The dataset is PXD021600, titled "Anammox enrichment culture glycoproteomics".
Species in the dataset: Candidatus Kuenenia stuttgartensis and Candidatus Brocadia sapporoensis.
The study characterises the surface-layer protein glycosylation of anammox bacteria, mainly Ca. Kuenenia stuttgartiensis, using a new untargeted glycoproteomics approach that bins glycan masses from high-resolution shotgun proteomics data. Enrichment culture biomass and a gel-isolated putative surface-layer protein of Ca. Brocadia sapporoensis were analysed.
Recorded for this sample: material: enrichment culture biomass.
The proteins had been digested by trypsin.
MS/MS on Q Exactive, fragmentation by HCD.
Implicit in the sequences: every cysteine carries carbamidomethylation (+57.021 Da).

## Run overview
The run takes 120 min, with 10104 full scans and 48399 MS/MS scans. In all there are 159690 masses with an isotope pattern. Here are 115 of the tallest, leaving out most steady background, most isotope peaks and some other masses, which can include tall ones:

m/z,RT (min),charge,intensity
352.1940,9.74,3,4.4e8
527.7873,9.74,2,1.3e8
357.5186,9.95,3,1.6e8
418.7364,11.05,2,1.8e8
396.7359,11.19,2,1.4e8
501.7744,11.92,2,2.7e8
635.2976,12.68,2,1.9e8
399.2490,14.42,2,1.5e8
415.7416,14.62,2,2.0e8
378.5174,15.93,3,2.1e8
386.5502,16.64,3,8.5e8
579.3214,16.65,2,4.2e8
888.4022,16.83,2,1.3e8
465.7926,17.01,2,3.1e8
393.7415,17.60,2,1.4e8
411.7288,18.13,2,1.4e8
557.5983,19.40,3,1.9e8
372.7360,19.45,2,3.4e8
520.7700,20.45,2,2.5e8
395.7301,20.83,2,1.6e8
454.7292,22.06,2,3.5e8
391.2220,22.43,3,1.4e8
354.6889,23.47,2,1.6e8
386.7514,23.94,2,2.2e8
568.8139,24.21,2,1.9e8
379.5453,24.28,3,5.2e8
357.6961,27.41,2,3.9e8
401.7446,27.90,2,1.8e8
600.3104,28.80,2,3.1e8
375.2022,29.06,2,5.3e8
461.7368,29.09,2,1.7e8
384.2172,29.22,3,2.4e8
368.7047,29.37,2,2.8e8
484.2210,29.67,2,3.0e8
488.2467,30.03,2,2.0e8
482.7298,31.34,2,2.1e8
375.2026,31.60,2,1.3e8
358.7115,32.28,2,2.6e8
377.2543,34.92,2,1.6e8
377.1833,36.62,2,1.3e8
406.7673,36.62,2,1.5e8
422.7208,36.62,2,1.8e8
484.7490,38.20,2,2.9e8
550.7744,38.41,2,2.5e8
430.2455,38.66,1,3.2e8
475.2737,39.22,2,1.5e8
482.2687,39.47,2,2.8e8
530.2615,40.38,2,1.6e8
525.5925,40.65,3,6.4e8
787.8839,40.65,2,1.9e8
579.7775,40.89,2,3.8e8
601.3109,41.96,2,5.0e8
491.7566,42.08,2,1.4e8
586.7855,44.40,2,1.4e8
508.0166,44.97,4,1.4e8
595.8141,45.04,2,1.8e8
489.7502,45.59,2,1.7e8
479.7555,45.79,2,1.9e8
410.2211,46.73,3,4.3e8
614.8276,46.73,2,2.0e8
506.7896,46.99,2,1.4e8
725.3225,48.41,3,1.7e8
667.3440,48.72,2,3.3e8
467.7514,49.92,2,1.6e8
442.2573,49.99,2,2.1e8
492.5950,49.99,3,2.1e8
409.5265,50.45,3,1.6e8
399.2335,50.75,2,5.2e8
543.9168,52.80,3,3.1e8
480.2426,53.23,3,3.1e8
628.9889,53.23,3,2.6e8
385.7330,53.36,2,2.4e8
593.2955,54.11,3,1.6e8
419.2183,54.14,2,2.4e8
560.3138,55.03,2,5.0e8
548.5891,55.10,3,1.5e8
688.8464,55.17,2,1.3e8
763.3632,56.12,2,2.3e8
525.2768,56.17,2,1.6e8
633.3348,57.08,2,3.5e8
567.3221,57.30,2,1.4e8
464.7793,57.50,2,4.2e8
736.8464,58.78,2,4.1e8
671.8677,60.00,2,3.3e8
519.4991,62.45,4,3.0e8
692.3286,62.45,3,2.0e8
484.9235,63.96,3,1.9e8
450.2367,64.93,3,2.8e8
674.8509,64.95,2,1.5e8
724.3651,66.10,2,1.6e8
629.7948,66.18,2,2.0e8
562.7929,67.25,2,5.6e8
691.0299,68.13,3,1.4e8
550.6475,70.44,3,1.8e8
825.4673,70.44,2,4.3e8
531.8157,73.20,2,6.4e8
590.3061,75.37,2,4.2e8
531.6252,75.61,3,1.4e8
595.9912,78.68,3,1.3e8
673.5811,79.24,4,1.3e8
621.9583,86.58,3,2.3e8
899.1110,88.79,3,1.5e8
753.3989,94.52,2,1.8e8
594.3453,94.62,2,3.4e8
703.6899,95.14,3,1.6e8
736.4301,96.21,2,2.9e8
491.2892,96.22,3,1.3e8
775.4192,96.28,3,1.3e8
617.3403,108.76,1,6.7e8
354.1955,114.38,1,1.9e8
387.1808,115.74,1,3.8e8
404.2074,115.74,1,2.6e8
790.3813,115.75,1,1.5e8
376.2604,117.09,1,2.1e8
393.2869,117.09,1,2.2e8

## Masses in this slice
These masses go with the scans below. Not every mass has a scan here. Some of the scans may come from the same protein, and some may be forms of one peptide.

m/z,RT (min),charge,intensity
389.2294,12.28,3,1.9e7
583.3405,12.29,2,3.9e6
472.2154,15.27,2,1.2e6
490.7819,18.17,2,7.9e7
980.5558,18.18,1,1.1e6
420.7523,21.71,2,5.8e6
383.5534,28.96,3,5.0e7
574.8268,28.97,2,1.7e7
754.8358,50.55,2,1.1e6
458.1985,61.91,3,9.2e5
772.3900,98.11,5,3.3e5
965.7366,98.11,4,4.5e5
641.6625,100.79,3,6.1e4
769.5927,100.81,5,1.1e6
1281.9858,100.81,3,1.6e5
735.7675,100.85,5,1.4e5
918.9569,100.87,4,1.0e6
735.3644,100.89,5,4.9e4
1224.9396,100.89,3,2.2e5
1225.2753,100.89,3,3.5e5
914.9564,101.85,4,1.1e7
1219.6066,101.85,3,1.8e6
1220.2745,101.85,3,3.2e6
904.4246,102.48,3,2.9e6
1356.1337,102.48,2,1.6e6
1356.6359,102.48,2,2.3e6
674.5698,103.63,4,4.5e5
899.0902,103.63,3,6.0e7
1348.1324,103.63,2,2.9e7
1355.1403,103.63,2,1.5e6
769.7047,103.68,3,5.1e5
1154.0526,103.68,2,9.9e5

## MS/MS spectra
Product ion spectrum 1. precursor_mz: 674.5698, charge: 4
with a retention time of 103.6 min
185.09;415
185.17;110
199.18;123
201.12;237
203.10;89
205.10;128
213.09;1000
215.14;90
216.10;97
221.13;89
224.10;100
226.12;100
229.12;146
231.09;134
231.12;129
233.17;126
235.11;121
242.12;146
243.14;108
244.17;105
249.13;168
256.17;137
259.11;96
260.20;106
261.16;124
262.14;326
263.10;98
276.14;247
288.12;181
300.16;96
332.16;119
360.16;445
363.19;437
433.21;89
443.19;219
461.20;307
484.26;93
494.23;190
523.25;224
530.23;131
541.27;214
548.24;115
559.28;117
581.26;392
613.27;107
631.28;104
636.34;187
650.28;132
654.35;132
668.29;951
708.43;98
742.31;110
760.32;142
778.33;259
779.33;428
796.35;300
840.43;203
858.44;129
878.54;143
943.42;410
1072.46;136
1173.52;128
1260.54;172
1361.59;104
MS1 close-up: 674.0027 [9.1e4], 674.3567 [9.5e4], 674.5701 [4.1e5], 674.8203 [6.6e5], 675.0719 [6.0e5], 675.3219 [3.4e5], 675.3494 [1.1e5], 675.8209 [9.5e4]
Putative peptide: GTTEGLIFGVPDFTSTEFQSSMTDK, probability 0.99
From: Class I small soluble cyt c (naxS, Q1Q7P3, Kuenenia stuttgartiensis)
Annotation: 262.14 [y2] | 363.19 [y3] | 494.23 [y4] | 581.26 [y5] | 668.29 [y6] | 796.35 [y7] | 943.42 [y8] | 1072.46 [y9] | 1173.52 [y10] | 1260.54 [y11] | 1361.59 [y12] | 559.28 [b6] | 650.28 [y6-H2O] | 778.33 [y7-H2O] | 779.33 [y7-NH3] | 242.12 [b3-H2O] | 541.27 [b6-H2O] | 654.35 [b7-H2O] | 858.44 [b9-H2O] | 185.09 [internal PD-CO] | 203.10 [internal TT] | 205.10 [internal FG] | 213.09 [internal PD] | 216.10 [internal QS] | 221.13 [internal FT-CO] | 231.12 [internal FT-H2O] | 233.17 [internal IF-CO] | 235.11 [internal DF-CO] | 249.13 [internal FT] | 261.16 [internal IF] | 263.10 [internal DF] | 276.14 [internal FQ] | 288.12 [internal TEG] | 300.16 [internal EGL] | 360.16 [internal PDF] | 461.20 [internal PDFT] | 548.24 [internal PDFTS]

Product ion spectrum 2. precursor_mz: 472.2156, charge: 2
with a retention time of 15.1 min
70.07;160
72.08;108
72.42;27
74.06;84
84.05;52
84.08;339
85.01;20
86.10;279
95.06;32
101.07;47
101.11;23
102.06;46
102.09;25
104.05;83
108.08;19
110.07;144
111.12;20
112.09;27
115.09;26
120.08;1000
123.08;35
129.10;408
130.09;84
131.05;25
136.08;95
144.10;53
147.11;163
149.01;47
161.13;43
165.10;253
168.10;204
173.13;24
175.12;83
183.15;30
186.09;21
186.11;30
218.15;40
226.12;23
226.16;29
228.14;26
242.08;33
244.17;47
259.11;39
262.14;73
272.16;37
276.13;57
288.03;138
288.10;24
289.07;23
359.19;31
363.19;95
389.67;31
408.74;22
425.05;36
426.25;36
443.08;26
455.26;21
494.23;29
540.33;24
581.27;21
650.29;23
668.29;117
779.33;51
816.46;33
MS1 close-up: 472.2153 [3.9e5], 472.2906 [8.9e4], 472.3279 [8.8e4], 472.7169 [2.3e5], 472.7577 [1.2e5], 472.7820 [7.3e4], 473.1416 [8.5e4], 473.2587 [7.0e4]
Against scan 1, this peptide measures about 1751.83 Da lighter. Shared peaks include that scan's y2, y3, y4, y5 and y6.
Putative peptide: FQSSMTDK, probability 0.99
From: Class I small soluble cyt c (naxS, Q1Q7P3, Kuenenia stuttgartiensis)
Annotation: 147.11 [y1] | 262.14 [y2] | 363.19 [y3] | 494.23 [y4] | 581.27 [y5] | 668.29 [y6] | 276.13 [b2] | 129.10 [y1-H2O] | 130.09 [y1-NH3] | 650.29 [y6-H2O] | 779.33 [y7-NH3] | 389.67 [y7-H2O^2+] | 259.11 [b2-NH3] | 74.06 [imm(T)] | 84.05 [imm(Q-NH3)] | 84.08 [imm(K-NH3)] | 101.07 [imm(Q)] | 101.11 [imm(K)] | 104.05 [imm(M)] | 120.08 [imm(F)]

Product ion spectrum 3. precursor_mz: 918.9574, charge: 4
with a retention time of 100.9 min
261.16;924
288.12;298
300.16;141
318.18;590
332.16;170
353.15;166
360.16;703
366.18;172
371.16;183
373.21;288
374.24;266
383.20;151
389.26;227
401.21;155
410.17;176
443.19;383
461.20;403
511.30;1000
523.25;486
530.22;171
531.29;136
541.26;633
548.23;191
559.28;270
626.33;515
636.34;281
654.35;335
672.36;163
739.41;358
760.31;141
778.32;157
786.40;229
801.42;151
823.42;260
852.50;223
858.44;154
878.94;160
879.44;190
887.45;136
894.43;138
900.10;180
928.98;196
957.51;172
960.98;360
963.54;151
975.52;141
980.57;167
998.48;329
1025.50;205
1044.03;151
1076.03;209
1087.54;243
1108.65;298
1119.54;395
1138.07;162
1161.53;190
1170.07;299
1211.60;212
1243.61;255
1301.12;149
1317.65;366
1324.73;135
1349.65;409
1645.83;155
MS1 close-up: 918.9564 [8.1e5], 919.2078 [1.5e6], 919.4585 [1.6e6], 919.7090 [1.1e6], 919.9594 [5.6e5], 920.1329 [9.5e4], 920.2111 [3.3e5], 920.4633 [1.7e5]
Putative peptide: GTTEGLIFGVPDFTSTEFQSSM[+15.9949]TDKQIIDHINK, probability 0.99
From: Class I small soluble cyt c (naxS, Q1Q7P3, Kuenenia stuttgartiensis)
Annotation: 261.16 [y2] | 374.24 [y3] | 511.30 [y4] | 626.33 [y5] | 739.41 [y6] | 852.50 [y7] | 1108.65 [y9] | 1324.73 [y11] | 1645.83 [y14] | 823.42 [y14^2+] | 887.45 [y15^2+] | 960.98 [y16^2+] | 1025.50 [y17^2+] | 1076.03 [y18^2+] | 1119.54 [y19^2+] | 1170.07 [y20^2+] | 1243.61 [y21^2+] | 1301.12 [y22^2+] | 1349.65 [y23^2+] | 900.10 [y23^3+] | 879.44 [y31^4+] | 559.28 [b6] | 672.36 [b7] | 975.52 [b10] | 963.54 [y8-NH3] | 878.94 [y15-NH3^2+] | 928.98 [y16-CH4SO^2+] | 1044.03 [y18-CH4SO^2+] | 1087.54 [y19-CH4SO^2+] | 1138.07 [y20-CH4SO^2+] | 1211.60 [y21-CH4SO^2+] | 1317.65 [y23-CH4SO^2+] | 371.16 [b4-H2O] | 541.26 [b6-H2O] | 654.35 [b7-H2O] | 801.42 [b8-H2O] | 858.44 [b9-H2O] | 957.51 [b10-H2O] | 288.12 [internal TEG] | 300.16 [internal EGL] | 318.18 [internal IFG] | 360.16 [internal PDF] | 366.18 [internal IDH] | 461.20 [internal PDFT] | 548.23 [internal PDFTS]

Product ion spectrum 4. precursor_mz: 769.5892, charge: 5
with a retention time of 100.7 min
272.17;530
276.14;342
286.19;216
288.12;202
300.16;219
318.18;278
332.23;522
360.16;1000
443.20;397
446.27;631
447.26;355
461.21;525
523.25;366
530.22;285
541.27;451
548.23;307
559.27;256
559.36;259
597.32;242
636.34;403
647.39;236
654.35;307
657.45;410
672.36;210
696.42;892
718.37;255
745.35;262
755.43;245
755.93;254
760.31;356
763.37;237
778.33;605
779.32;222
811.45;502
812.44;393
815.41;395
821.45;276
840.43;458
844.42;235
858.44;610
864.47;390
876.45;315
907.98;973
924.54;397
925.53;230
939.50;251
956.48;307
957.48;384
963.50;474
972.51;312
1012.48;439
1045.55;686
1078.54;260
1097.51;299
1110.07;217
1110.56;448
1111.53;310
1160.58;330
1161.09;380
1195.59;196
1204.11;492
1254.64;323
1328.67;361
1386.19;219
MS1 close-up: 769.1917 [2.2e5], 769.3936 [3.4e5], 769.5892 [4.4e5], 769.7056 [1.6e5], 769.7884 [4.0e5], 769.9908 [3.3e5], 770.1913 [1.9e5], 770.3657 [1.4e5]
Putative peptide: GTTEGLIFGVPDFTSTEFQSSMTDKQIIDHINKGK via the M+2 peak, probability 0.99
From: Class I small soluble cyt c (naxS, Q1Q7P3, Kuenenia stuttgartiensis)
Annotation: 332.23 [y3] | 446.27 [y4] | 559.36 [y5] | 696.42 [y6] | 811.45 [y7] | 924.54 [y8] | 647.39 [y11^2+] | 755.43 [y13^2+] | 864.47 [y15^2+] | 907.98 [y16^2+] | 1045.55 [y18^2+] | 1110.07 [y19^2+] | 1160.58 [y20^2+] | 1204.11 [y21^2+] | 1254.64 [y22^2+] | 956.48 [y25^3+] | 559.27 [b6] | 672.36 [b7] | 876.45 [b9] | 812.44 [y14-NH3^2+] | 963.50 [y17-NH3^2+] | 1195.59 [y21-NH3^2+] | 541.27 [b6-H2O] | 654.35 [b7-H2O] | 858.44 [b9-H2O] | 276.14 [internal FQ] | 288.12 [internal TEG] | 300.16 [internal EGL] | 318.18 [internal IFG] | 360.16 [internal PDF] | 461.21 [internal PDFT] | 755.93 [y13^2+ 13C] | 1110.56 [y19^2+ 13C]

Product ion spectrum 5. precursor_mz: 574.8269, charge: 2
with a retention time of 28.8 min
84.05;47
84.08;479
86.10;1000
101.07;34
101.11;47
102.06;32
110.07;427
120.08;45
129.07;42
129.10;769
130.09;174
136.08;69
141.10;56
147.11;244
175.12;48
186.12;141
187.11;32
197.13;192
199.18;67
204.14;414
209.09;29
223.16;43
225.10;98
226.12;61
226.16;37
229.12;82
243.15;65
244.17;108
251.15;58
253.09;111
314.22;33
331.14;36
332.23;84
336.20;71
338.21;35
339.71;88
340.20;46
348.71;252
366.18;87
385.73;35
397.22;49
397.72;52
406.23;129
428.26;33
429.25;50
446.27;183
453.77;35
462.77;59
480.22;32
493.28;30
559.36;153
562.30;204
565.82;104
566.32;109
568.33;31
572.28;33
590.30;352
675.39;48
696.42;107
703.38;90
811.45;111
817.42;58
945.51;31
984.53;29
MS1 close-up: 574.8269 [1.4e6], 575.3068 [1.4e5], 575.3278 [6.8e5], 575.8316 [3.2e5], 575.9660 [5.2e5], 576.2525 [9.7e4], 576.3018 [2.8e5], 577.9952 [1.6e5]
Putative peptide: [-17.0265]-QIIDHINKGK, probability 0.99
From: Class I small soluble cyt c (naxS, Q1Q7P3, Kuenenia stuttgartiensis)
Annotation: 147.11 [y1] | 204.14 [y2] | 332.23 [y3] | 446.27 [y4] | 559.36 [y5] | 696.42 [y6] | 348.71 [y6^2+] | 811.45 [y7] | 406.23 [y7^2+] | 462.77 [y8^2+] | 338.21 [b3] | 590.30 [b5] | 703.38 [b6] | 817.42 [b7] | 945.51 [b8] | 129.10 [y1-H2O] | 130.09 [y1-NH3] | 186.12 [y2-H2O] | 187.11 [y2-NH3] | 314.22 [y3-H2O] | 428.26 [y4-H2O] | 429.25 [y4-NH3] | 397.22 [y7-H2O^2+] | 453.77 [y8-H2O^2+] | 572.28 [b5-H2O] | 984.53 [b9-H2O] | 84.05 [a1] | 197.13 [a2] | 562.30 [a5] | 675.39 [a6] | 565.82 [parent-H2O^2+] | 223.16 [internal HI-CO] | 225.10 [internal DH-CO] | 229.12 [internal ID] | 243.15 [internal NK] | 251.15 [internal HI] | 253.09 [internal DH] | 366.18 [internal IDH] | 480.22 [internal DHIN] | 84.08 [imm(K-NH3)] | 86.10 [imm(L/I)] | 101.07 [imm(Q)] | 101.11 [imm(K)] | 110.07 [imm(H)] | 566.32 [parent-H2O^2+ 13C]

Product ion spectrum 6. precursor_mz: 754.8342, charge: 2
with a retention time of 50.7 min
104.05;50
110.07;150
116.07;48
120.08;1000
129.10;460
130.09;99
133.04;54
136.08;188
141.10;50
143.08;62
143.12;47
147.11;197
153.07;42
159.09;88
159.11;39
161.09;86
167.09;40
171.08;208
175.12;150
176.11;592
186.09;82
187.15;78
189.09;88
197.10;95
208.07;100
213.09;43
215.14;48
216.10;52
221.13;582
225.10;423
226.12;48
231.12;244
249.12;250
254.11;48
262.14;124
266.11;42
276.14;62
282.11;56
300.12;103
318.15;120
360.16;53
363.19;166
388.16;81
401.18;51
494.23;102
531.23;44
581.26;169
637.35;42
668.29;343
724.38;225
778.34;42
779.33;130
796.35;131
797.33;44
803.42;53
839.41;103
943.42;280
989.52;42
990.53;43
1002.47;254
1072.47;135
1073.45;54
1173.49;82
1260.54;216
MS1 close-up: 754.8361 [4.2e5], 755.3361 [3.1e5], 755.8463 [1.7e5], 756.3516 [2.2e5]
Relative to scan 2, the neutral mass is about 565.24 Da heavier. The peaks in common include that scan's y1, y2, y3, y4, y5 and y6.
Putative peptide: FTSTEFQSSMTDK, probability 0.99
From: Class I small soluble cyt c (naxS, Q1Q7P3, Kuenenia stuttgartiensis)
Annotation: 147.11 [y1] | 262.14 [y2] | 363.19 [y3] | 494.23 [y4] | 581.26 [y5] | 668.29 [y6] | 796.35 [y7] | 943.42 [y8] | 1072.47 [y9] | 1260.54 [y11] | 249.12 [b2] | 129.10 [y1-H2O] | 130.09 [y1-NH3] | 778.34 [y7-H2O] | 779.33 [y7-NH3] | 231.12 [b2-H2O] | 318.15 [b3-H2O] | 221.13 [a2] | 161.09 [internal TS-CO] | 171.08 [internal TS-H2O] | 189.09 [internal TS] | 216.10 [internal QS] | 276.14 [internal FQ] | 104.05 [imm(M)] | 120.08 [imm(F)]

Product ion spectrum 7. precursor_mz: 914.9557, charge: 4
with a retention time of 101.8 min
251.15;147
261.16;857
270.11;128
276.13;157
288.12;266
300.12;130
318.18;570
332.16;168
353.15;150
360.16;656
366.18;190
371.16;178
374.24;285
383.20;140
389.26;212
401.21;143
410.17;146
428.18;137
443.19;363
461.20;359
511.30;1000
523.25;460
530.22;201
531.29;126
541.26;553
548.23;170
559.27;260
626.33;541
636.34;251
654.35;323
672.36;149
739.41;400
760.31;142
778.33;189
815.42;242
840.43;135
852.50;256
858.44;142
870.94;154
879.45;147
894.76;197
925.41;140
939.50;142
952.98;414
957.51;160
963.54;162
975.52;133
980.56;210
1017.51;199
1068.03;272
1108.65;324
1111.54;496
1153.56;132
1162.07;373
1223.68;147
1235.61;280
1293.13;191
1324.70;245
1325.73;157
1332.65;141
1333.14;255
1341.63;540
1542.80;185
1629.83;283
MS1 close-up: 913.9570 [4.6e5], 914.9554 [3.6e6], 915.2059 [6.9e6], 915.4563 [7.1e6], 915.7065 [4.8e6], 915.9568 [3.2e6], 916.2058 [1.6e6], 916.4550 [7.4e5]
Against scan 3, the neutral mass is about 16.01 Da lighter. Shared peaks include that scan's b10, y2, y3, y4, y5, y6, y7 and y9. Moved by the same mass, divided by the ion's charge: scan 3's y14 to 1629.83, y14^2+ to 815.42, y15^2+ to 879.45, y16^2+ to 952.98, y17^2+ to 1017.51.
Putative peptide: GTTEGLIFGVPDFTSTEFQSSMTDKQIIDHINK, probability 0.98
From: Class I small soluble cyt c (naxS, Q1Q7P3, Kuenenia stuttgartiensis)
Annotation: 261.16 [y2] | 374.24 [y3] | 511.30 [y4] | 626.33 [y5] | 739.41 [y6] | 852.50 [y7] | 980.56 [y8] | 1108.65 [y9] | 1223.68 [y10] | 1542.80 [y13] | 1629.83 [y14] | 815.42 [y14^2+] | 879.45 [y15^2+] | 952.98 [y16^2+] | 1017.51 [y17^2+] | 1068.03 [y18^2+] | 1111.54 [y19^2+] | 1162.07 [y20^2+] | 1235.61 [y21^2+] | 1293.13 [y22^2+] | 1341.63 [y23^2+] | 894.76 [y23^3+] | 559.27 [b6] | 672.36 [b7] | 975.52 [b10] | 963.54 [y8-NH3] | 870.94 [y15-NH3^2+] | 1153.56 [y20-NH3^2+] | 1332.65 [y23-H2O^2+] | 1333.14 [y23-NH3^2+] | 371.16 [b4-H2O] | 428.18 [b5-H2O] | 541.26 [b6-H2O] | 654.35 [b7-H2O] | 858.44 [b9-H2O] | 957.51 [b10-H2O] | 251.15 [internal HI] | 270.11 [internal TEG-H2O] | 276.13 [internal FQ] | 288.12 [internal TEG] | 318.18 [internal IFG] | 360.16 [internal PDF] | 366.18 [internal IDH] | 461.20 [internal PDFT] | 548.23 [internal PDFTS]

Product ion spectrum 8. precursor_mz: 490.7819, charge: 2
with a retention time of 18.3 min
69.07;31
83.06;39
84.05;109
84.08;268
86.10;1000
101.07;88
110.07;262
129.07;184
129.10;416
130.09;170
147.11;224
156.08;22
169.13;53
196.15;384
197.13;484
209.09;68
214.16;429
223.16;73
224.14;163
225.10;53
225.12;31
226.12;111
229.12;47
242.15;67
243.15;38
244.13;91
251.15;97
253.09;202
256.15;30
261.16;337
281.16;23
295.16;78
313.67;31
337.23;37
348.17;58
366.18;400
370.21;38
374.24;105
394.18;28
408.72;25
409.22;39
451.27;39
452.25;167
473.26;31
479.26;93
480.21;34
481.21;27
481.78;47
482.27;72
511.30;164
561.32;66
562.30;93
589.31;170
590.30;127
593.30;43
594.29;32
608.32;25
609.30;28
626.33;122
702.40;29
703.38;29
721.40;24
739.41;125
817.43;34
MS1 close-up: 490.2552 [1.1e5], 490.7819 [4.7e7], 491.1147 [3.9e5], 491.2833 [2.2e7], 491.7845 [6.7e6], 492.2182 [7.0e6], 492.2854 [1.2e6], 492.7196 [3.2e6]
Relative to scan 7, the neutral mass is about 2676.24 Da lighter. Recurring here: that scan's y2, y3, y4, y5 and y6.
Putative peptide: QIIDHINK, probability 0.99
From: Class I small soluble cyt c (naxS, Q1Q7P3, Kuenenia stuttgartiensis)
Annotation: 147.11 [y1] | 261.16 [y2] | 374.24 [y3] | 511.30 [y4] | 256.15 [y4^2+] | 626.33 [y5] | 313.67 [y5^2+] | 739.41 [y6] | 370.21 [y6^2+] | 242.15 [b2] | 129.10 [y1-H2O] | 130.09 [y1-NH3] | 243.15 [y2-H2O] | 244.13 [y2-NH3] | 608.32 [y5-H2O] | 609.30 [y5-NH3] | 721.40 [y6-H2O] | 224.14 [b2-H2O] | 225.12 [b2-NH3] | 337.23 [b3-H2O] | 452.25 [b4-H2O] | 589.31 [b5-H2O] | 590.30 [b5-NH3] | 295.16 [b5-H2O^2+] | 702.40 [b6-H2O] | 703.38 [b6-NH3] | 817.43 [b7-NH3] | 408.72 [b7-H2O^2+] | 409.22 [b7-NH3^2+] | 101.07 [a1] | 214.16 [a2] | 481.78 [parent-H2O^2+] | 482.27 [parent-NH3^2+] | 223.16 [internal HI-CO] | 225.10 [internal DH-CO] | 229.12 [internal ID] | 251.15 [internal HI] | 253.09 [internal DH] | 366.18 [internal IDH] | 479.26 [internal IIDH] | 84.05 [imm(Q-NH3)] | 84.08 [imm(K-NH3)] | 86.10 [imm(L/I)] | 110.07 [imm(H)]

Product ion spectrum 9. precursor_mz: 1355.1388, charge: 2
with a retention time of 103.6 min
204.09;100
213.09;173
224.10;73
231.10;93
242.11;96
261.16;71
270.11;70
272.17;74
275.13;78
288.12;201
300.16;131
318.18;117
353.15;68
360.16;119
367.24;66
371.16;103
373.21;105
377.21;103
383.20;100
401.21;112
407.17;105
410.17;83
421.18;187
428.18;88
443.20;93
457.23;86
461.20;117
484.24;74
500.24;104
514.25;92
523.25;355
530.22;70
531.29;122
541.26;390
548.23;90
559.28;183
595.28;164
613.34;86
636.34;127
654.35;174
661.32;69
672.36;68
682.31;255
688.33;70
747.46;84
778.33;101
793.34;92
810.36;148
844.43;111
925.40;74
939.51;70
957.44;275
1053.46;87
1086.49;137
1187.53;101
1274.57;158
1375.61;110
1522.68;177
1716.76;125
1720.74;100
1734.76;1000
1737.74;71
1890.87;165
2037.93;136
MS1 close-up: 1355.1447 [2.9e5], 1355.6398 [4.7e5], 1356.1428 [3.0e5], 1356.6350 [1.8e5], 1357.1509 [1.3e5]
Putative peptide: unidentified

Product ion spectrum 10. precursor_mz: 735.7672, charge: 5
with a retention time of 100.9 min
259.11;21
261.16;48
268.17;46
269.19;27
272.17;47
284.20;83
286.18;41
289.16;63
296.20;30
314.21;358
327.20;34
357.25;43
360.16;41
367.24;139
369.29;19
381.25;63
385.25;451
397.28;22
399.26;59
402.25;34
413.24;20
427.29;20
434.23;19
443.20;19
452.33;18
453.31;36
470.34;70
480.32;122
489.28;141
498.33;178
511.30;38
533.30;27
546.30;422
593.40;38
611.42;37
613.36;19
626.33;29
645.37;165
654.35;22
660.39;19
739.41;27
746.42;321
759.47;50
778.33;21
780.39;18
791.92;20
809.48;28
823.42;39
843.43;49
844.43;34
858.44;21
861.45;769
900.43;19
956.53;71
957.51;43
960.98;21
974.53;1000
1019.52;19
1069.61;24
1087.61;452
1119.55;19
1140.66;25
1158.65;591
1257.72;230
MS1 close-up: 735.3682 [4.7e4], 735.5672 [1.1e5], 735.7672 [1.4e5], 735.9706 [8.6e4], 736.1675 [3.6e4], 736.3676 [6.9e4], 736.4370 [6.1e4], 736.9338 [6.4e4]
Putative peptide: GTTEGLIFGVPDFTSTEFQSSM[+15.9949]TDKQIIDHINK via the M+2 peak, probability 0.90
From: Class I small soluble cyt c (naxS, Q1Q7P3, Kuenenia stuttgartiensis)
Annotation: 261.16 [y2] | 511.30 [y4] | 626.33 [y5] | 739.41 [y6] | 823.42 [y14^2+] | 960.98 [y16^2+] | 1119.55 [y19^2+] | 780.39 [y20^3+] | 654.35 [b7-H2O] | 858.44 [b9-H2O] | 957.51 [b10-H2O]

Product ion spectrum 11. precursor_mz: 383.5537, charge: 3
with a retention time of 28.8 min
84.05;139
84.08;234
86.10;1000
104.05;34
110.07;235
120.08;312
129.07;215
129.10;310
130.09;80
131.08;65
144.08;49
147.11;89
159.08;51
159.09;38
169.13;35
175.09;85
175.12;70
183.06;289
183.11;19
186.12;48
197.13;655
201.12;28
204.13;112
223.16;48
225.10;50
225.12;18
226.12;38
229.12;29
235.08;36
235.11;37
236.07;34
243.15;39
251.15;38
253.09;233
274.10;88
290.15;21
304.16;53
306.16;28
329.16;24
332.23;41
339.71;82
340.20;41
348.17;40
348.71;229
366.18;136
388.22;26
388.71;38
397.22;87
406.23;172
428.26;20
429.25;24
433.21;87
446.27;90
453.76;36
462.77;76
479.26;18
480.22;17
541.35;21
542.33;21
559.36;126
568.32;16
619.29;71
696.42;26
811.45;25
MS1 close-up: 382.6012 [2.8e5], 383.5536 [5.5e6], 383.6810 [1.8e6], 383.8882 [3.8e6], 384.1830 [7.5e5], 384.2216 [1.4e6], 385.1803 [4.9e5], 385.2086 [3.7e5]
Same neutral mass as scan 5, in a different charge state and at about the same time. Shared peaks include scan 5's y3, y4, y5, y6, y6^2+, y7, y7^2+ and y8^2+.
Putative peptide: [-17.0265]-QIIDHINKGK, probability 0.99
From: Class I small soluble cyt c (naxS, Q1Q7P3, Kuenenia stuttgartiensis)
Annotation: 147.11 [y1] | 204.13 [y2] | 332.23 [y3] | 446.27 [y4] | 559.36 [y5] | 696.42 [y6] | 348.71 [y6^2+] | 811.45 [y7] | 406.23 [y7^2+] | 462.77 [y8^2+] | 225.12 [b2] | 129.10 [y1-H2O] | 130.09 [y1-NH3] | 186.12 [y2-H2O] | 428.26 [y4-H2O] | 429.25 [y4-NH3] | 542.33 [y5-NH3] | 397.22 [y7-H2O^2+] | 453.76 [y8-H2O^2+] | 84.05 [a1] | 197.13 [a2] | 201.12 [internal ID-CO] | 223.16 [internal HI-CO] | 225.10 [internal DH-CO] | 229.12 [internal ID] | 243.15 [internal NK] | 251.15 [internal HI] | 253.09 [internal DH] | 366.18 [internal IDH] | 479.26 [internal IIDH] | 480.22 [internal DHIN] | 84.08 [imm(K-NH3)] | 86.10 [imm(L/I)] | 110.07 [imm(H)]

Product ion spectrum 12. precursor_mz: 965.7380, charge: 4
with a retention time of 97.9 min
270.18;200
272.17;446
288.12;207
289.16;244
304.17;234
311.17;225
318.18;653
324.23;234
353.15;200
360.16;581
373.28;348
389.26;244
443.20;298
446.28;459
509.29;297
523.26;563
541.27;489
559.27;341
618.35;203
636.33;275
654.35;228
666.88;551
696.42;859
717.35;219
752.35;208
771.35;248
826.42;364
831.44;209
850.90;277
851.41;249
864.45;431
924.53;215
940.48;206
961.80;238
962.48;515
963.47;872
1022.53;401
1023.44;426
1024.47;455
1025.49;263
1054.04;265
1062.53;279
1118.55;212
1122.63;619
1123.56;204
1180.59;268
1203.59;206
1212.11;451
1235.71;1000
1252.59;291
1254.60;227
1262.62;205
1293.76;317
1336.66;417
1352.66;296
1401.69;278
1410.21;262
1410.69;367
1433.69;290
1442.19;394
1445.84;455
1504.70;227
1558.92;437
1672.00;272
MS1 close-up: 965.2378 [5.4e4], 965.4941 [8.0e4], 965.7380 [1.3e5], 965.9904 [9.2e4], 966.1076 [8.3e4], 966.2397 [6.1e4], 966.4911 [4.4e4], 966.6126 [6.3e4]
Putative peptide: GTTEGLIFGVPDFTSTEFQSSM[+15.9949]TDKQIIDHINKGK via the M+2 peak, probability 0.60
From: Class I small soluble cyt c (naxS, Q1Q7P3, Kuenenia stuttgartiensis), if the peptide is right
Annotation: 446.28 [y4] | 696.42 [y6] | 924.53 [y8] | 1293.76 [y11] | 1212.11 [y21^2+] | 1262.62 [y22^2+] | 1442.19 [y25^2+] | 961.80 [y25^3+] | 559.27 [b6] | 1203.59 [y21-NH3^2+] | 1433.69 [y25-NH3^2+] | 541.27 [b6-H2O] | 654.35 [b7-H2O] | 288.12 [internal TEG] | 304.17 [internal FGV] | 318.18 [internal IFG] | 360.16 [internal PDF]

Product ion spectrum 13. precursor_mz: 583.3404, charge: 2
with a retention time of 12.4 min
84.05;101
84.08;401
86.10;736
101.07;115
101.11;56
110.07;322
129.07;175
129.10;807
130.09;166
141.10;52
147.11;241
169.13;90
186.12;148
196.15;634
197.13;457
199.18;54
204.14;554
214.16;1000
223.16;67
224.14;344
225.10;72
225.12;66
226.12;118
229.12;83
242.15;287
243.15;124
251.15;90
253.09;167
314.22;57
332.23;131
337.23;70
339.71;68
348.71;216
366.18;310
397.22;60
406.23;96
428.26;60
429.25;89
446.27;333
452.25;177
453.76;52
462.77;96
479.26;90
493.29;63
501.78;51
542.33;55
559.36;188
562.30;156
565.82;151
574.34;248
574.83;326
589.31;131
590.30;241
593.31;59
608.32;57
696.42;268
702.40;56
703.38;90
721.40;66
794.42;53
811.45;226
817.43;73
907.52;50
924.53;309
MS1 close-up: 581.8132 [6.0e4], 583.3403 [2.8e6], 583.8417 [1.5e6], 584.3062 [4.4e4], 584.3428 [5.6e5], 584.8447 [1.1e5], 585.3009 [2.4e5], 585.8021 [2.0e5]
Against scan 11, this peptide measures about 17.03 Da heavier. Shared peaks include scan 11's y3, y4, y5, y6, y6^2+, y7, y7^2+ and y8^2+. Shifted by that mass: scan 11's b2 to 242.15.
Putative peptide: QIIDHINKGK, probability 0.99
From: Class I small soluble cyt c (naxS, Q1Q7P3, Kuenenia stuttgartiensis)
Annotation: 147.11 [y1] | 204.14 [y2] | 332.23 [y3] | 446.27 [y4] | 559.36 [y5] | 696.42 [y6] | 348.71 [y6^2+] | 811.45 [y7] | 406.23 [y7^2+] | 924.53 [y8] | 462.77 [y8^2+] | 242.15 [b2] | 129.10 [y1-H2O] | 130.09 [y1-NH3] | 186.12 [y2-H2O] | 314.22 [y3-H2O] | 428.26 [y4-H2O] | 429.25 [y4-NH3] | 542.33 [y5-NH3] | 794.42 [y7-NH3] | 397.22 [y7-H2O^2+] | 453.76 [y8-H2O^2+] | 224.14 [b2-H2O] | 225.12 [b2-NH3] | 337.23 [b3-H2O] | 452.25 [b4-H2O] | 589.31 [b5-H2O] | 590.30 [b5-NH3] | 702.40 [b6-H2O] | 703.38 [b6-NH3] | 817.43 [b7-NH3] | 501.78 [b9-NH3^2+] | 101.07 [a1] | 214.16 [a2] | 574.34 [parent-H2O^2+] | 574.83 [parent-NH3^2+] | 223.16 [internal HI-CO] | 225.10 [internal DH-CO] | 229.12 [internal ID] | 243.15 [internal NK] | 251.15 [internal HI] | 253.09 [internal DH] | 366.18 [internal IDH] | 479.26 [internal IIDH] | 493.29 [internal HINK] | 84.05 [imm(Q-NH3)] | 84.08 [imm(K-NH3)] | 86.10 [imm(L/I)] | 101.11 [imm(K)] | 110.07 [imm(H)]

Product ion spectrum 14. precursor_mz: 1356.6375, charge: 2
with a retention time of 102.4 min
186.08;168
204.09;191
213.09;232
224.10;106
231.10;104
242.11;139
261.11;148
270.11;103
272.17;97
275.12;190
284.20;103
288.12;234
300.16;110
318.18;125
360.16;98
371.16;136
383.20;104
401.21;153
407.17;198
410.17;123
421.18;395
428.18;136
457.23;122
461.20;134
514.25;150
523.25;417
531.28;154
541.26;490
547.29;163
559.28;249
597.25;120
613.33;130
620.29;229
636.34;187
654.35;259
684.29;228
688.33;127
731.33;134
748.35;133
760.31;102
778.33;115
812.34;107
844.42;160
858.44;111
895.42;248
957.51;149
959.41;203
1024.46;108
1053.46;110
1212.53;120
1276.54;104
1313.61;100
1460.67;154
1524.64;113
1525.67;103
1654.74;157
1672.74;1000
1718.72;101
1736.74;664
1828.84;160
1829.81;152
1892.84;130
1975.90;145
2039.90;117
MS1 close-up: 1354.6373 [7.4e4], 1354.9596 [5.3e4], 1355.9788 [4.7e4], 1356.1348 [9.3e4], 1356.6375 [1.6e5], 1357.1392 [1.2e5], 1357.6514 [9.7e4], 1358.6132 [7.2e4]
Putative peptide: GTTEGLIFGVPDFTSTEFQSSM[+15.9949]TDK via the M+1 peak, probability 0.90
From: Class I small soluble cyt c (naxS, Q1Q7P3, Kuenenia stuttgartiensis)
Annotation: 597.25 [y5] | 684.29 [y6] | 812.34 [y7] | 959.41 [y8] | 1276.54 [y11] | 1524.64 [y13] | 1736.74 [y15] | 1892.84 [y17] | 2039.90 [y18] | 559.28 [b6] | 620.29 [y6-CH4SO] | 748.35 [y7-CH4SO] | 895.42 [y8-CH4SO] | 1024.46 [y9-CH4SO] | 1672.74 [y15-CH4SO] | 1718.72 [y15-H2O] | 1828.84 [y17-CH4SO] | 1975.90 [y18-CH4SO] | 242.11 [b3-H2O] | 371.16 [b4-H2O] | 428.18 [b5-H2O] | 541.26 [b6-H2O] | 654.35 [b7-H2O] | 858.44 [b9-H2O] | 957.51 [b10-H2O] | 531.28 [a6] | 270.11 [internal TEG-H2O] | 284.20 [internal GLI] | 288.12 [internal TEG] | 300.16 [internal EGL] | 318.18 [internal IFG] | 360.16 [internal PDF] | 461.20 [internal PDFT]

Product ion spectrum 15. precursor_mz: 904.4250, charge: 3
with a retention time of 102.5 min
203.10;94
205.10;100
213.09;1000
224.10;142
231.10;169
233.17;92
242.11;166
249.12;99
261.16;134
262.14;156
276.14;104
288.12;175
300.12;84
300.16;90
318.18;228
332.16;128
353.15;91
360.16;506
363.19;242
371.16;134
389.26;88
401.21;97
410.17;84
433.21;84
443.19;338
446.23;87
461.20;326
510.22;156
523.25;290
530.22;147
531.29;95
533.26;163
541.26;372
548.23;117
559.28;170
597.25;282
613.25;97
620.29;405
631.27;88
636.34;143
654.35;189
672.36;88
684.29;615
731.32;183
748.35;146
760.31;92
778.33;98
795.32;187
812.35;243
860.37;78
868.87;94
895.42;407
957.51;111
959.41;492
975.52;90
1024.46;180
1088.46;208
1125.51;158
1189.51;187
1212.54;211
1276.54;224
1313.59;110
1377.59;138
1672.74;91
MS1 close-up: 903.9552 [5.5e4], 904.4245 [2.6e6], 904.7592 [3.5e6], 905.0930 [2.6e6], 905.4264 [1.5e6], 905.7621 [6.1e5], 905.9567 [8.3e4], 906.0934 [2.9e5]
Compared with scan 1, this peptide measures about 16.00 Da heavier. Recurring here: that scan's b6, y2 and y3. Moved by the same mass: scan 1's y4 to 510.22, y5 to 597.25, y6 to 684.29, y7 to 812.35, y8 to 959.41.
Putative peptide: GTTEGLIFGVPDFTSTEFQSSM[+15.9949]TDK, probability 0.99
From: Class I small soluble cyt c (naxS, Q1Q7P3, Kuenenia stuttgartiensis)
Annotation: 262.14 [y2] | 363.19 [y3] | 510.22 [y4] | 597.25 [y5] | 684.29 [y6] | 812.35 [y7] | 959.41 [y8] | 1088.46 [y9] | 1189.51 [y10] | 1276.54 [y11] | 1377.59 [y12] | 868.87 [y15^2+] | 559.28 [b6] | 672.36 [b7] | 975.52 [b10] | 533.26 [y5-CH4SO] | 620.29 [y6-CH4SO] | 748.35 [y7-CH4SO] | 795.32 [y7-NH3] | 895.42 [y8-CH4SO] | 1024.46 [y9-CH4SO] | 1125.51 [y10-CH4SO] | 1212.54 [y11-CH4SO] | 1313.59 [y12-CH4SO] | 1672.74 [y15-CH4SO] | 242.11 [b3-H2O] | 371.16 [b4-H2O] | 541.26 [b6-H2O] | 654.35 [b7-H2O] | 957.51 [b10-H2O] | 288.12 [internal TEG] | 300.16 [internal EGL] | 318.18 [internal IFG] | 360.16 [internal PDF] | 461.20 [internal PDFT] | 548.23 [internal PDFTS]

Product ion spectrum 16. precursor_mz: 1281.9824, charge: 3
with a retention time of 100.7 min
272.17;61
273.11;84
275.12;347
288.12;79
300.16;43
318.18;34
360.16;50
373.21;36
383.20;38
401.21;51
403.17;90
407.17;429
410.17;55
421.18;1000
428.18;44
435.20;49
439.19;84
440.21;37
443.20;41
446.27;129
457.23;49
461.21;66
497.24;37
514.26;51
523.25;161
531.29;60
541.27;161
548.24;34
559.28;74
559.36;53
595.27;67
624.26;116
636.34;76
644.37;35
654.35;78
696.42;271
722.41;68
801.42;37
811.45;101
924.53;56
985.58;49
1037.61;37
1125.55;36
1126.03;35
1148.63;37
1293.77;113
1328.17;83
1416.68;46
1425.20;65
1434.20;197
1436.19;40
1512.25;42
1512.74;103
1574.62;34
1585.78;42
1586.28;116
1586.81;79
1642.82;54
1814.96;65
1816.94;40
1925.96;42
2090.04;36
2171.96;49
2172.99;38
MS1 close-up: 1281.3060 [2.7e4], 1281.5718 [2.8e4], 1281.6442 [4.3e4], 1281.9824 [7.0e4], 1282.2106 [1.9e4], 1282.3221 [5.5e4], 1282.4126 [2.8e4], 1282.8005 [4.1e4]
Putative peptide: GTTEGLIFGVPDFTSTEFQSSMTDKQIIDHINKGK via the M+2 peak, probability 0.90
From: Class I small soluble cyt c (naxS, Q1Q7P3, Kuenenia stuttgartiensis)
Annotation: 446.27 [y4] | 559.36 [y5] | 696.42 [y6] | 811.45 [y7] | 924.53 [y8] | 1037.61 [y9] | 1293.77 [y11] | 1814.96 [y16] | 2090.04 [y18] | 1328.17 [y23^2+] | 1434.20 [y25^2+] | 1512.25 [y27^2+] | 1585.78 [y28^2+] | 559.28 [b6] | 1148.63 [y10-NH3] | 1925.96 [y17-NH3] | 1425.20 [y25-H2O^2+] | 428.18 [b5-H2O] | 541.27 [b6-H2O] | 654.35 [b7-H2O] | 801.42 [b8-H2O] | 288.12 [internal TEG] | 300.16 [internal EGL] | 318.18 [internal IFG] | 360.16 [internal PDF] | 401.21 [internal TEGL] | 461.21 [internal PDFT] | 548.24 [internal PDFTS] | 1512.74 [y27^2+ 13C] | 1586.28 [y28^2+ 13C]

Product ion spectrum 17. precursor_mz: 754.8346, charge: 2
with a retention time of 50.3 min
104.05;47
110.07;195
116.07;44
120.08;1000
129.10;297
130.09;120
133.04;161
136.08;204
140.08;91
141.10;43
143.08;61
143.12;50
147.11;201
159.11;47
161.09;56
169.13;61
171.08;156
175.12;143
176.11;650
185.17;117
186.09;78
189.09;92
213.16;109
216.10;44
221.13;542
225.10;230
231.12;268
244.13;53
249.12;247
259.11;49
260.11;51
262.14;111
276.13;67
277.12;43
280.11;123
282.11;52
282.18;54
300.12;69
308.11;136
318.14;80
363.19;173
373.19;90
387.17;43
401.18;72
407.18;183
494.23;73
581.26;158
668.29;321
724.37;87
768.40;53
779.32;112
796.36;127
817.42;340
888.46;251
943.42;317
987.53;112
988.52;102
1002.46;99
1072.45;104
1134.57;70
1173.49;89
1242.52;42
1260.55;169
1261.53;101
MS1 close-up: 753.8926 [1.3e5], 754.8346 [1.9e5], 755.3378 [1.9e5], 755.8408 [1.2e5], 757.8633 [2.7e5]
The same precursor as scan 6 and at about the same time. Shared peaks include that scan's y2, y3, y4, y5, y6, y7, y8 and y11.
Putative peptide: FTSTEFQSSMTDK, probability 0.99
From: Class I small soluble cyt c (naxS, Q1Q7P3, Kuenenia stuttgartiensis)
Annotation: 147.11 [y1] | 262.14 [y2] | 363.19 [y3] | 494.23 [y4] | 581.26 [y5] | 668.29 [y6] | 796.36 [y7] | 943.42 [y8] | 1260.55 [y11] | 249.12 [b2] | 129.10 [y1-H2O] | 130.09 [y1-NH3] | 244.13 [y2-H2O] | 779.32 [y7-NH3] | 231.12 [b2-H2O] | 318.14 [b3-H2O] | 221.13 [a2] | 161.09 [internal TS-CO] | 171.08 [internal TS-H2O] | 189.09 [internal TS] | 216.10 [internal QS] | 259.11 [internal EF-H2O] | 276.13 [internal FQ] | 277.12 [internal EF] | 104.05 [imm(M)] | 120.08 [imm(F)]

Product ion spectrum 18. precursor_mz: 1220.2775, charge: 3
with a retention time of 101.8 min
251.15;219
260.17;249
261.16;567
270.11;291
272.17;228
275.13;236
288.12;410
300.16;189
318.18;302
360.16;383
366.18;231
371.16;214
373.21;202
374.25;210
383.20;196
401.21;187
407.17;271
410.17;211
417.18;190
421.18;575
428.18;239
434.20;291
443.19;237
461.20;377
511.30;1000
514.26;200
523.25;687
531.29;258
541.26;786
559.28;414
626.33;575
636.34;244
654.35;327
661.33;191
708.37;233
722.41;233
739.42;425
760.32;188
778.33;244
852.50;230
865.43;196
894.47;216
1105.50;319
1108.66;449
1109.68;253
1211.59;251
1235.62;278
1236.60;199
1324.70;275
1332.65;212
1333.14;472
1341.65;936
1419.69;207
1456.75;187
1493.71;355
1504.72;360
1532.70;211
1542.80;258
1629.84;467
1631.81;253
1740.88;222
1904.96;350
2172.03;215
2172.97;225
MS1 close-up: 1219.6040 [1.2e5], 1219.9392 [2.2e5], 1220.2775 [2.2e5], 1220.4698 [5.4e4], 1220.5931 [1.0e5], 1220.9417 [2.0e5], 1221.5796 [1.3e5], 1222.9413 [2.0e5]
Putative peptide: GTTEGLIFGVPDFTSTEFQSSMTDKQIIDHINK via the M+2 peak, probability 0.90
From: Class I small soluble cyt c (naxS, Q1Q7P3, Kuenenia stuttgartiensis)
Annotation: 261.16 [y2] | 374.25 [y3] | 511.30 [y4] | 626.33 [y5] | 739.42 [y6] | 852.50 [y7] | 1108.66 [y9] | 1542.80 [y13] | 1629.84 [y14] | 1904.96 [y16] | 1235.62 [y21^2+] | 1341.65 [y23^2+] | 1419.69 [y25^2+] | 559.28 [b6] | 1740.88 [y15-NH3] | 1332.65 [y23-H2O^2+] | 1333.14 [y23-NH3^2+] | 371.16 [b4-H2O] | 428.18 [b5-H2O] | 541.26 [b6-H2O] | 654.35 [b7-H2O] | 251.15 [internal HI] | 270.11 [internal TEG-H2O] | 288.12 [internal TEG] | 300.16 [internal EGL] | 318.18 [internal IFG] | 360.16 [internal PDF] | 366.18 [internal IDH] | 401.21 [internal TEGL] | 407.17 [internal SSMT] | 461.20 [internal PDFT]

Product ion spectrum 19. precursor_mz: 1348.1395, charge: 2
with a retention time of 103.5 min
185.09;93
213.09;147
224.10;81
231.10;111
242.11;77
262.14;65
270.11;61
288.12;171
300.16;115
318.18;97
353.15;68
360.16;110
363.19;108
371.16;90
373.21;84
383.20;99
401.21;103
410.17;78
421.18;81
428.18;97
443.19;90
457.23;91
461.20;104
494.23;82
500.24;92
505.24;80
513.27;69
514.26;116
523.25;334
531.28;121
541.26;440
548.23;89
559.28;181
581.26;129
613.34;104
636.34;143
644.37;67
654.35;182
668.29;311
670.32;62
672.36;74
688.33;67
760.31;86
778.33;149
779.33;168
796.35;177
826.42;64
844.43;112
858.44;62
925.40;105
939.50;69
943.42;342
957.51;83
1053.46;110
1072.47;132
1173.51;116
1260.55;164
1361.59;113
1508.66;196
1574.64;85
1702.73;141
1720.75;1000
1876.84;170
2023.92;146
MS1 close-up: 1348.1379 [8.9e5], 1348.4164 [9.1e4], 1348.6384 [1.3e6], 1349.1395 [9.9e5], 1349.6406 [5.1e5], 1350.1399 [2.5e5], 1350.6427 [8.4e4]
The same neutral mass as scan 1, in a different charge state and at about the same time. The peaks in common include that scan's y5, y6, y7, y8, y9, y10, y11 and y12.
Putative peptide: GTTEGLIFGVPDFTSTEFQSSMTDK, probability 0.90
From: Class I small soluble cyt c (naxS, Q1Q7P3, Kuenenia stuttgartiensis)
Annotation: 262.14 [y2] | 363.19 [y3] | 494.23 [y4] | 581.26 [y5] | 668.29 [y6] | 796.35 [y7] | 943.42 [y8] | 1072.47 [y9] | 1173.51 [y10] | 1260.55 [y11] | 1361.59 [y12] | 1508.66 [y13] | 1720.75 [y15] | 1876.84 [y17] | 2023.92 [y18] | 559.28 [b6] | 672.36 [b7] | 779.33 [y7-NH3] | 1702.73 [y15-H2O] | 242.11 [b3-H2O] | 371.16 [b4-H2O] | 428.18 [b5-H2O] | 541.26 [b6-H2O] | 654.35 [b7-H2O] | 858.44 [b9-H2O] | 957.51 [b10-H2O] | 185.09 [internal PD-CO] | 213.09 [internal PD] | 231.10 [internal TE] | 270.11 [internal TEG-H2O] | 288.12 [internal TEG] | 300.16 [internal EGL] | 318.18 [internal IFG] | 360.16 [internal PDF] | 461.20 [internal PDFT] | 548.23 [internal PDFTS]

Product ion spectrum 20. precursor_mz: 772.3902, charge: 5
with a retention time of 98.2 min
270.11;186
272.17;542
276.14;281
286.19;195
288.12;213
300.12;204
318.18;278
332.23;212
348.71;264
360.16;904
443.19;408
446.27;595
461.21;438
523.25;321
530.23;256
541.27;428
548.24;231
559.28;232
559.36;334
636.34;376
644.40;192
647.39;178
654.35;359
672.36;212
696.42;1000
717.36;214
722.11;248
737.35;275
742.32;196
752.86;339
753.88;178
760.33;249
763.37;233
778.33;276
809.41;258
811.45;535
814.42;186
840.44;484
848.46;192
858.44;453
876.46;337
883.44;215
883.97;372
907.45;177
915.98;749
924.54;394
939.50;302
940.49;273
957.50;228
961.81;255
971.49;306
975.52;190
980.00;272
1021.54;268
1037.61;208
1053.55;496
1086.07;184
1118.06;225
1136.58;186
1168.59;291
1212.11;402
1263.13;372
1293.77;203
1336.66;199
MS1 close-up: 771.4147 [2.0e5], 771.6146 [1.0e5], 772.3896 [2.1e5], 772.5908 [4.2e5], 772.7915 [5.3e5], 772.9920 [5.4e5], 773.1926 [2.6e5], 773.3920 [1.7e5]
Against scan 3, this peptide measures about 185.11 Da heavier. Recurring here: scan 3's b6, b7 and b10. Shifted by that mass: that scan's y2 to 446.27 (y4 here), y3 to 559.36 (y5 here), y4 to 696.42 (y6 here), y5 to 811.45 (y7 here), y6 to 924.54 (y8 here).
Putative peptide: GTTEGLIFGVPDFTSTEFQSSM[+15.9949]TDKQIIDHINKGK, probability 0.99
From: Class I small soluble cyt c (naxS, Q1Q7P3, Kuenenia stuttgartiensis)
Annotation: 332.23 [y3] | 446.27 [y4] | 559.36 [y5] | 696.42 [y6] | 348.71 [y6^2+] | 811.45 [y7] | 924.54 [y8] | 1037.61 [y9] | 1293.77 [y11] | 647.39 [y11^2+] | 915.98 [y16^2+] | 980.00 [y17^2+] | 1053.55 [y18^2+] | 1118.06 [y19^2+] | 1168.59 [y20^2+] | 1212.11 [y21^2+] | 961.81 [y25^3+] | 559.28 [b6] | 672.36 [b7] | 876.46 [b9] | 975.52 [b10] | 907.45 [y16-NH3^2+] | 971.49 [y17-NH3^2+] | 1021.54 [y18-CH4SO^2+] | 1086.07 [y19-CH4SO^2+] | 541.27 [b6-H2O] | 654.35 [b7-H2O] | 858.44 [b9-H2O] | 957.50 [b10-H2O] | 848.46 [a9] | 270.11 [internal TEG-H2O] | 276.14 [internal FQ] | 288.12 [internal TEG] | 318.18 [internal IFG] | 360.16 [internal PDF] | 461.21 [internal PDFT] | 548.24 [internal PDFTS]

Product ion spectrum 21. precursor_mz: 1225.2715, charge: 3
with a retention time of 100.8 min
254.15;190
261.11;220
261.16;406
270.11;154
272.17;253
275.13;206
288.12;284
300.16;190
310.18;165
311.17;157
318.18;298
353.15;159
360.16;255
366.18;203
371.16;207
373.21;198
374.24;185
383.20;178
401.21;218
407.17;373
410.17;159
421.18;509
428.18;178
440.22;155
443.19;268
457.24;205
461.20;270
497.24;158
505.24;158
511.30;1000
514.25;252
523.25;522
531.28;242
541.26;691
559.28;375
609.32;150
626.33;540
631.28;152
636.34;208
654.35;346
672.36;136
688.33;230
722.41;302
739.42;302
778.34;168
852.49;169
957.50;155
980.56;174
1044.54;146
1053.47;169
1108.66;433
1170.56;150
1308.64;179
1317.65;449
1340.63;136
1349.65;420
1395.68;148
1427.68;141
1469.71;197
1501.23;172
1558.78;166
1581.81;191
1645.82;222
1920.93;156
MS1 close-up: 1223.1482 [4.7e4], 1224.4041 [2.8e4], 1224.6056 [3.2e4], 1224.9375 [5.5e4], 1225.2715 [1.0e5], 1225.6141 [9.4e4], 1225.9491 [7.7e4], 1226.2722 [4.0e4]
Putative peptide: GTTEGLIFGVPDFTSTEFQSSM[+15.9949]TDKQIIDHINK via the M+1 peak, probability 0.85
From: Class I small soluble cyt c (naxS, Q1Q7P3, Kuenenia stuttgartiensis)
Annotation: 261.16 [y2] | 374.24 [y3] | 511.30 [y4] | 626.33 [y5] | 739.42 [y6] | 852.49 [y7] | 980.56 [y8] | 1108.66 [y9] | 1558.78 [y13] | 1645.82 [y14] | 1920.93 [y16] | 1349.65 [y23^2+] | 1427.68 [y25^2+] | 1501.23 [y26^2+] | 559.28 [b6] | 672.36 [b7] | 1317.65 [y23-CH4SO^2+] | 1340.63 [y23-H2O^2+] | 371.16 [b4-H2O] | 428.18 [b5-H2O] | 541.26 [b6-H2O] | 654.35 [b7-H2O] | 957.50 [b10-H2O] | 531.28 [a6] | 254.15 [internal GVP] | 300.16 [internal EGL] | 318.18 [internal IFG] | 360.16 [internal PDF] | 366.18 [internal IDH] | 461.20 [internal PDFT]

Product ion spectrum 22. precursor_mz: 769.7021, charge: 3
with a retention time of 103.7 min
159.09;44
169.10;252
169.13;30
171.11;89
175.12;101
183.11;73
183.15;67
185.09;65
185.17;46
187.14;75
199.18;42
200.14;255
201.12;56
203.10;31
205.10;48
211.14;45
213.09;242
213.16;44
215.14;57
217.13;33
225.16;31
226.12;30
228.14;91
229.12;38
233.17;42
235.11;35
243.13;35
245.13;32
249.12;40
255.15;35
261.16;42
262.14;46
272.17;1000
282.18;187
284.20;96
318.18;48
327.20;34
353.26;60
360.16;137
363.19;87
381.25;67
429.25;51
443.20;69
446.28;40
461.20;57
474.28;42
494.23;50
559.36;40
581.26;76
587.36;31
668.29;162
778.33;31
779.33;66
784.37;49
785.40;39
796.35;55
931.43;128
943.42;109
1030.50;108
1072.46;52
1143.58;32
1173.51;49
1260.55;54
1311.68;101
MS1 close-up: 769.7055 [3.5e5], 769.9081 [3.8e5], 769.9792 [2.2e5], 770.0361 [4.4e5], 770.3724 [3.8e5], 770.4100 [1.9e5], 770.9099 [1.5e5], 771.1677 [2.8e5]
Against scan 1, this peptide measures about 388.17 Da lighter. Recurring here: that scan's y4, y5, y6, y7, y8, y9, y10 and y11. Moved by the same mass: that scan's b6 to 171.11 (b2 here).
Putative peptide: GLIFGVPDFTSTEFQSSMTDK, probability 0.99
From: Class I small soluble cyt c (naxS, Q1Q7P3, Kuenenia stuttgartiensis)
Annotation: 262.14 [y2] | 363.19 [y3] | 494.23 [y4] | 581.26 [y5] | 668.29 [y6] | 796.35 [y7] | 943.42 [y8] | 1072.46 [y9] | 1173.51 [y10] | 1260.55 [y11] | 171.11 [b2] | 284.20 [b3] | 587.36 [b6] | 779.33 [y7-NH3] | 559.36 [a6]

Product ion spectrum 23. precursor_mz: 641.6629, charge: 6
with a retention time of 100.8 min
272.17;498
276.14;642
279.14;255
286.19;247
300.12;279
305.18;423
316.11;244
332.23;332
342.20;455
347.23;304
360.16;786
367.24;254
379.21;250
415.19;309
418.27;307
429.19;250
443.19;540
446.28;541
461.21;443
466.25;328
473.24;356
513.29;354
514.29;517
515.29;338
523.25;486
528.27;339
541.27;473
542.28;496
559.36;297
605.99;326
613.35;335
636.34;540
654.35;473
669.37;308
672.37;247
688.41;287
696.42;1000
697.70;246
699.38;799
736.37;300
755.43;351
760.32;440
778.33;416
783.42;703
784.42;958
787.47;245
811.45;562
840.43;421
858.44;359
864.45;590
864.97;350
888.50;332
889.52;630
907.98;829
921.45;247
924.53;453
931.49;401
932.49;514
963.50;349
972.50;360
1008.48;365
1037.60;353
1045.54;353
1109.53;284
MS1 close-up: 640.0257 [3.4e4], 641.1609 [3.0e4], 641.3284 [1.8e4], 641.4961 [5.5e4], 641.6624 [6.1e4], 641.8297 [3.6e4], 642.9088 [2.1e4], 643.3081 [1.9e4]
Putative peptide: GTTEGLIFGVPDFTSTEFQSSMTDKQIIDHINKGK via the M+3 peak, probability 0.90
From: Class I small soluble cyt c (naxS, Q1Q7P3, Kuenenia stuttgartiensis)
Annotation: 332.23 [y3] | 446.28 [y4] | 559.36 [y5] | 696.42 [y6] | 811.45 [y7] | 924.53 [y8] | 1037.60 [y9] | 755.43 [y13^2+] | 864.45 [y15^2+] | 907.98 [y16^2+] | 1045.54 [y18^2+] | 963.50 [y17-NH3^2+] | 541.27 [b6-H2O] | 654.35 [b7-H2O] | 858.44 [b9-H2O] | 342.20 [internal IID] | 360.16 [internal PDF] | 461.21 [internal PDFT] | 473.24 [internal TDKQ]

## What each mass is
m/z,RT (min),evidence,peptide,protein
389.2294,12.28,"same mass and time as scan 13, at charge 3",QIIDHINKGK,naxS
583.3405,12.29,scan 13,QIIDHINKGK,naxS
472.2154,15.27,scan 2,FQSSMTDK,naxS
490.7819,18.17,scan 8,QIIDHINK,naxS
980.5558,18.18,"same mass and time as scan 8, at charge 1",QIIDHINK,naxS
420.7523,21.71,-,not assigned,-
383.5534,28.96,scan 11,[-17.0265]-QIIDHINKGK,naxS
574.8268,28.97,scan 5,[-17.0265]-QIIDHINKGK,naxS
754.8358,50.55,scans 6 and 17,FTSTEFQSSMTDK,naxS
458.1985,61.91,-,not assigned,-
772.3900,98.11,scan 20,GTTEGLIFGVPDFTSTEFQSSM[+15.9949]TDKQIIDHINKGK,naxS
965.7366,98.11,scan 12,GTTEGLIFGVPDFTSTEFQSSM[+15.9949]TDKQIIDHINKGK via the M+2 peak (uncertain),"naxS, if the peptide is right"
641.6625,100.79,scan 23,GTTEGLIFGVPDFTSTEFQSSMTDKQIIDHINKGK via the M+3 peak,naxS
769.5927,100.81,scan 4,GTTEGLIFGVPDFTSTEFQSSMTDKQIIDHINKGK via the M+2 peak,naxS
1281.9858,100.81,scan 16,GTTEGLIFGVPDFTSTEFQSSMTDKQIIDHINKGK via the M+2 peak,naxS
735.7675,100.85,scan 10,GTTEGLIFGVPDFTSTEFQSSM[+15.9949]TDKQIIDHINK via the M+2 peak,naxS
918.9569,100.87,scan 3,GTTEGLIFGVPDFTSTEFQSSM[+15.9949]TDKQIIDHINK,naxS
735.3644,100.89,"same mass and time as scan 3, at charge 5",GTTEGLIFGVPDFTSTEFQSSM[+15.9949]TDKQIIDHINK,naxS
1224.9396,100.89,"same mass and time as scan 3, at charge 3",GTTEGLIFGVPDFTSTEFQSSM[+15.9949]TDKQIIDHINK,naxS
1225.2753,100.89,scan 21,GTTEGLIFGVPDFTSTEFQSSM[+15.9949]TDKQIIDHINK via the M+1 peak,naxS
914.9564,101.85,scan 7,GTTEGLIFGVPDFTSTEFQSSMTDKQIIDHINK,naxS
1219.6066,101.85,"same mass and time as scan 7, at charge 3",GTTEGLIFGVPDFTSTEFQSSMTDKQIIDHINK,naxS
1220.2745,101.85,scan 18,GTTEGLIFGVPDFTSTEFQSSMTDKQIIDHINK via the M+2 peak,naxS
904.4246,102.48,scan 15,GTTEGLIFGVPDFTSTEFQSSM[+15.9949]TDK,naxS
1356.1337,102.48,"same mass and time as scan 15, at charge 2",GTTEGLIFGVPDFTSTEFQSSM[+15.9949]TDK,naxS
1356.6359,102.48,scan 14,GTTEGLIFGVPDFTSTEFQSSM[+15.9949]TDK via the M+1 peak,naxS
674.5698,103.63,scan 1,GTTEGLIFGVPDFTSTEFQSSMTDK,naxS
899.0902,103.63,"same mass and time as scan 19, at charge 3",GTTEGLIFGVPDFTSTEFQSSMTDK,naxS
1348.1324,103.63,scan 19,GTTEGLIFGVPDFTSTEFQSSMTDK,naxS
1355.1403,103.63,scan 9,not assigned,-
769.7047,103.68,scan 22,GLIFGVPDFTSTEFQSSMTDK,naxS
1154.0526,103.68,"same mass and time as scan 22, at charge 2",GLIFGVPDFTSTEFQSSMTDK,naxS

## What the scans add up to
- Scans 1, 2, 3, 4, 5, 6, 7, 8, 10, 11, 13, 14, 15, 16, 17, 18, 19, 20, 21, 22 and 23: 8 peptides of Class I small soluble cyt c (naxS, Q1Q7P3, Kuenenia stuttgartiensis). These scans cover residues 64-98 of its 126 residues. Scan 12 may belong here too.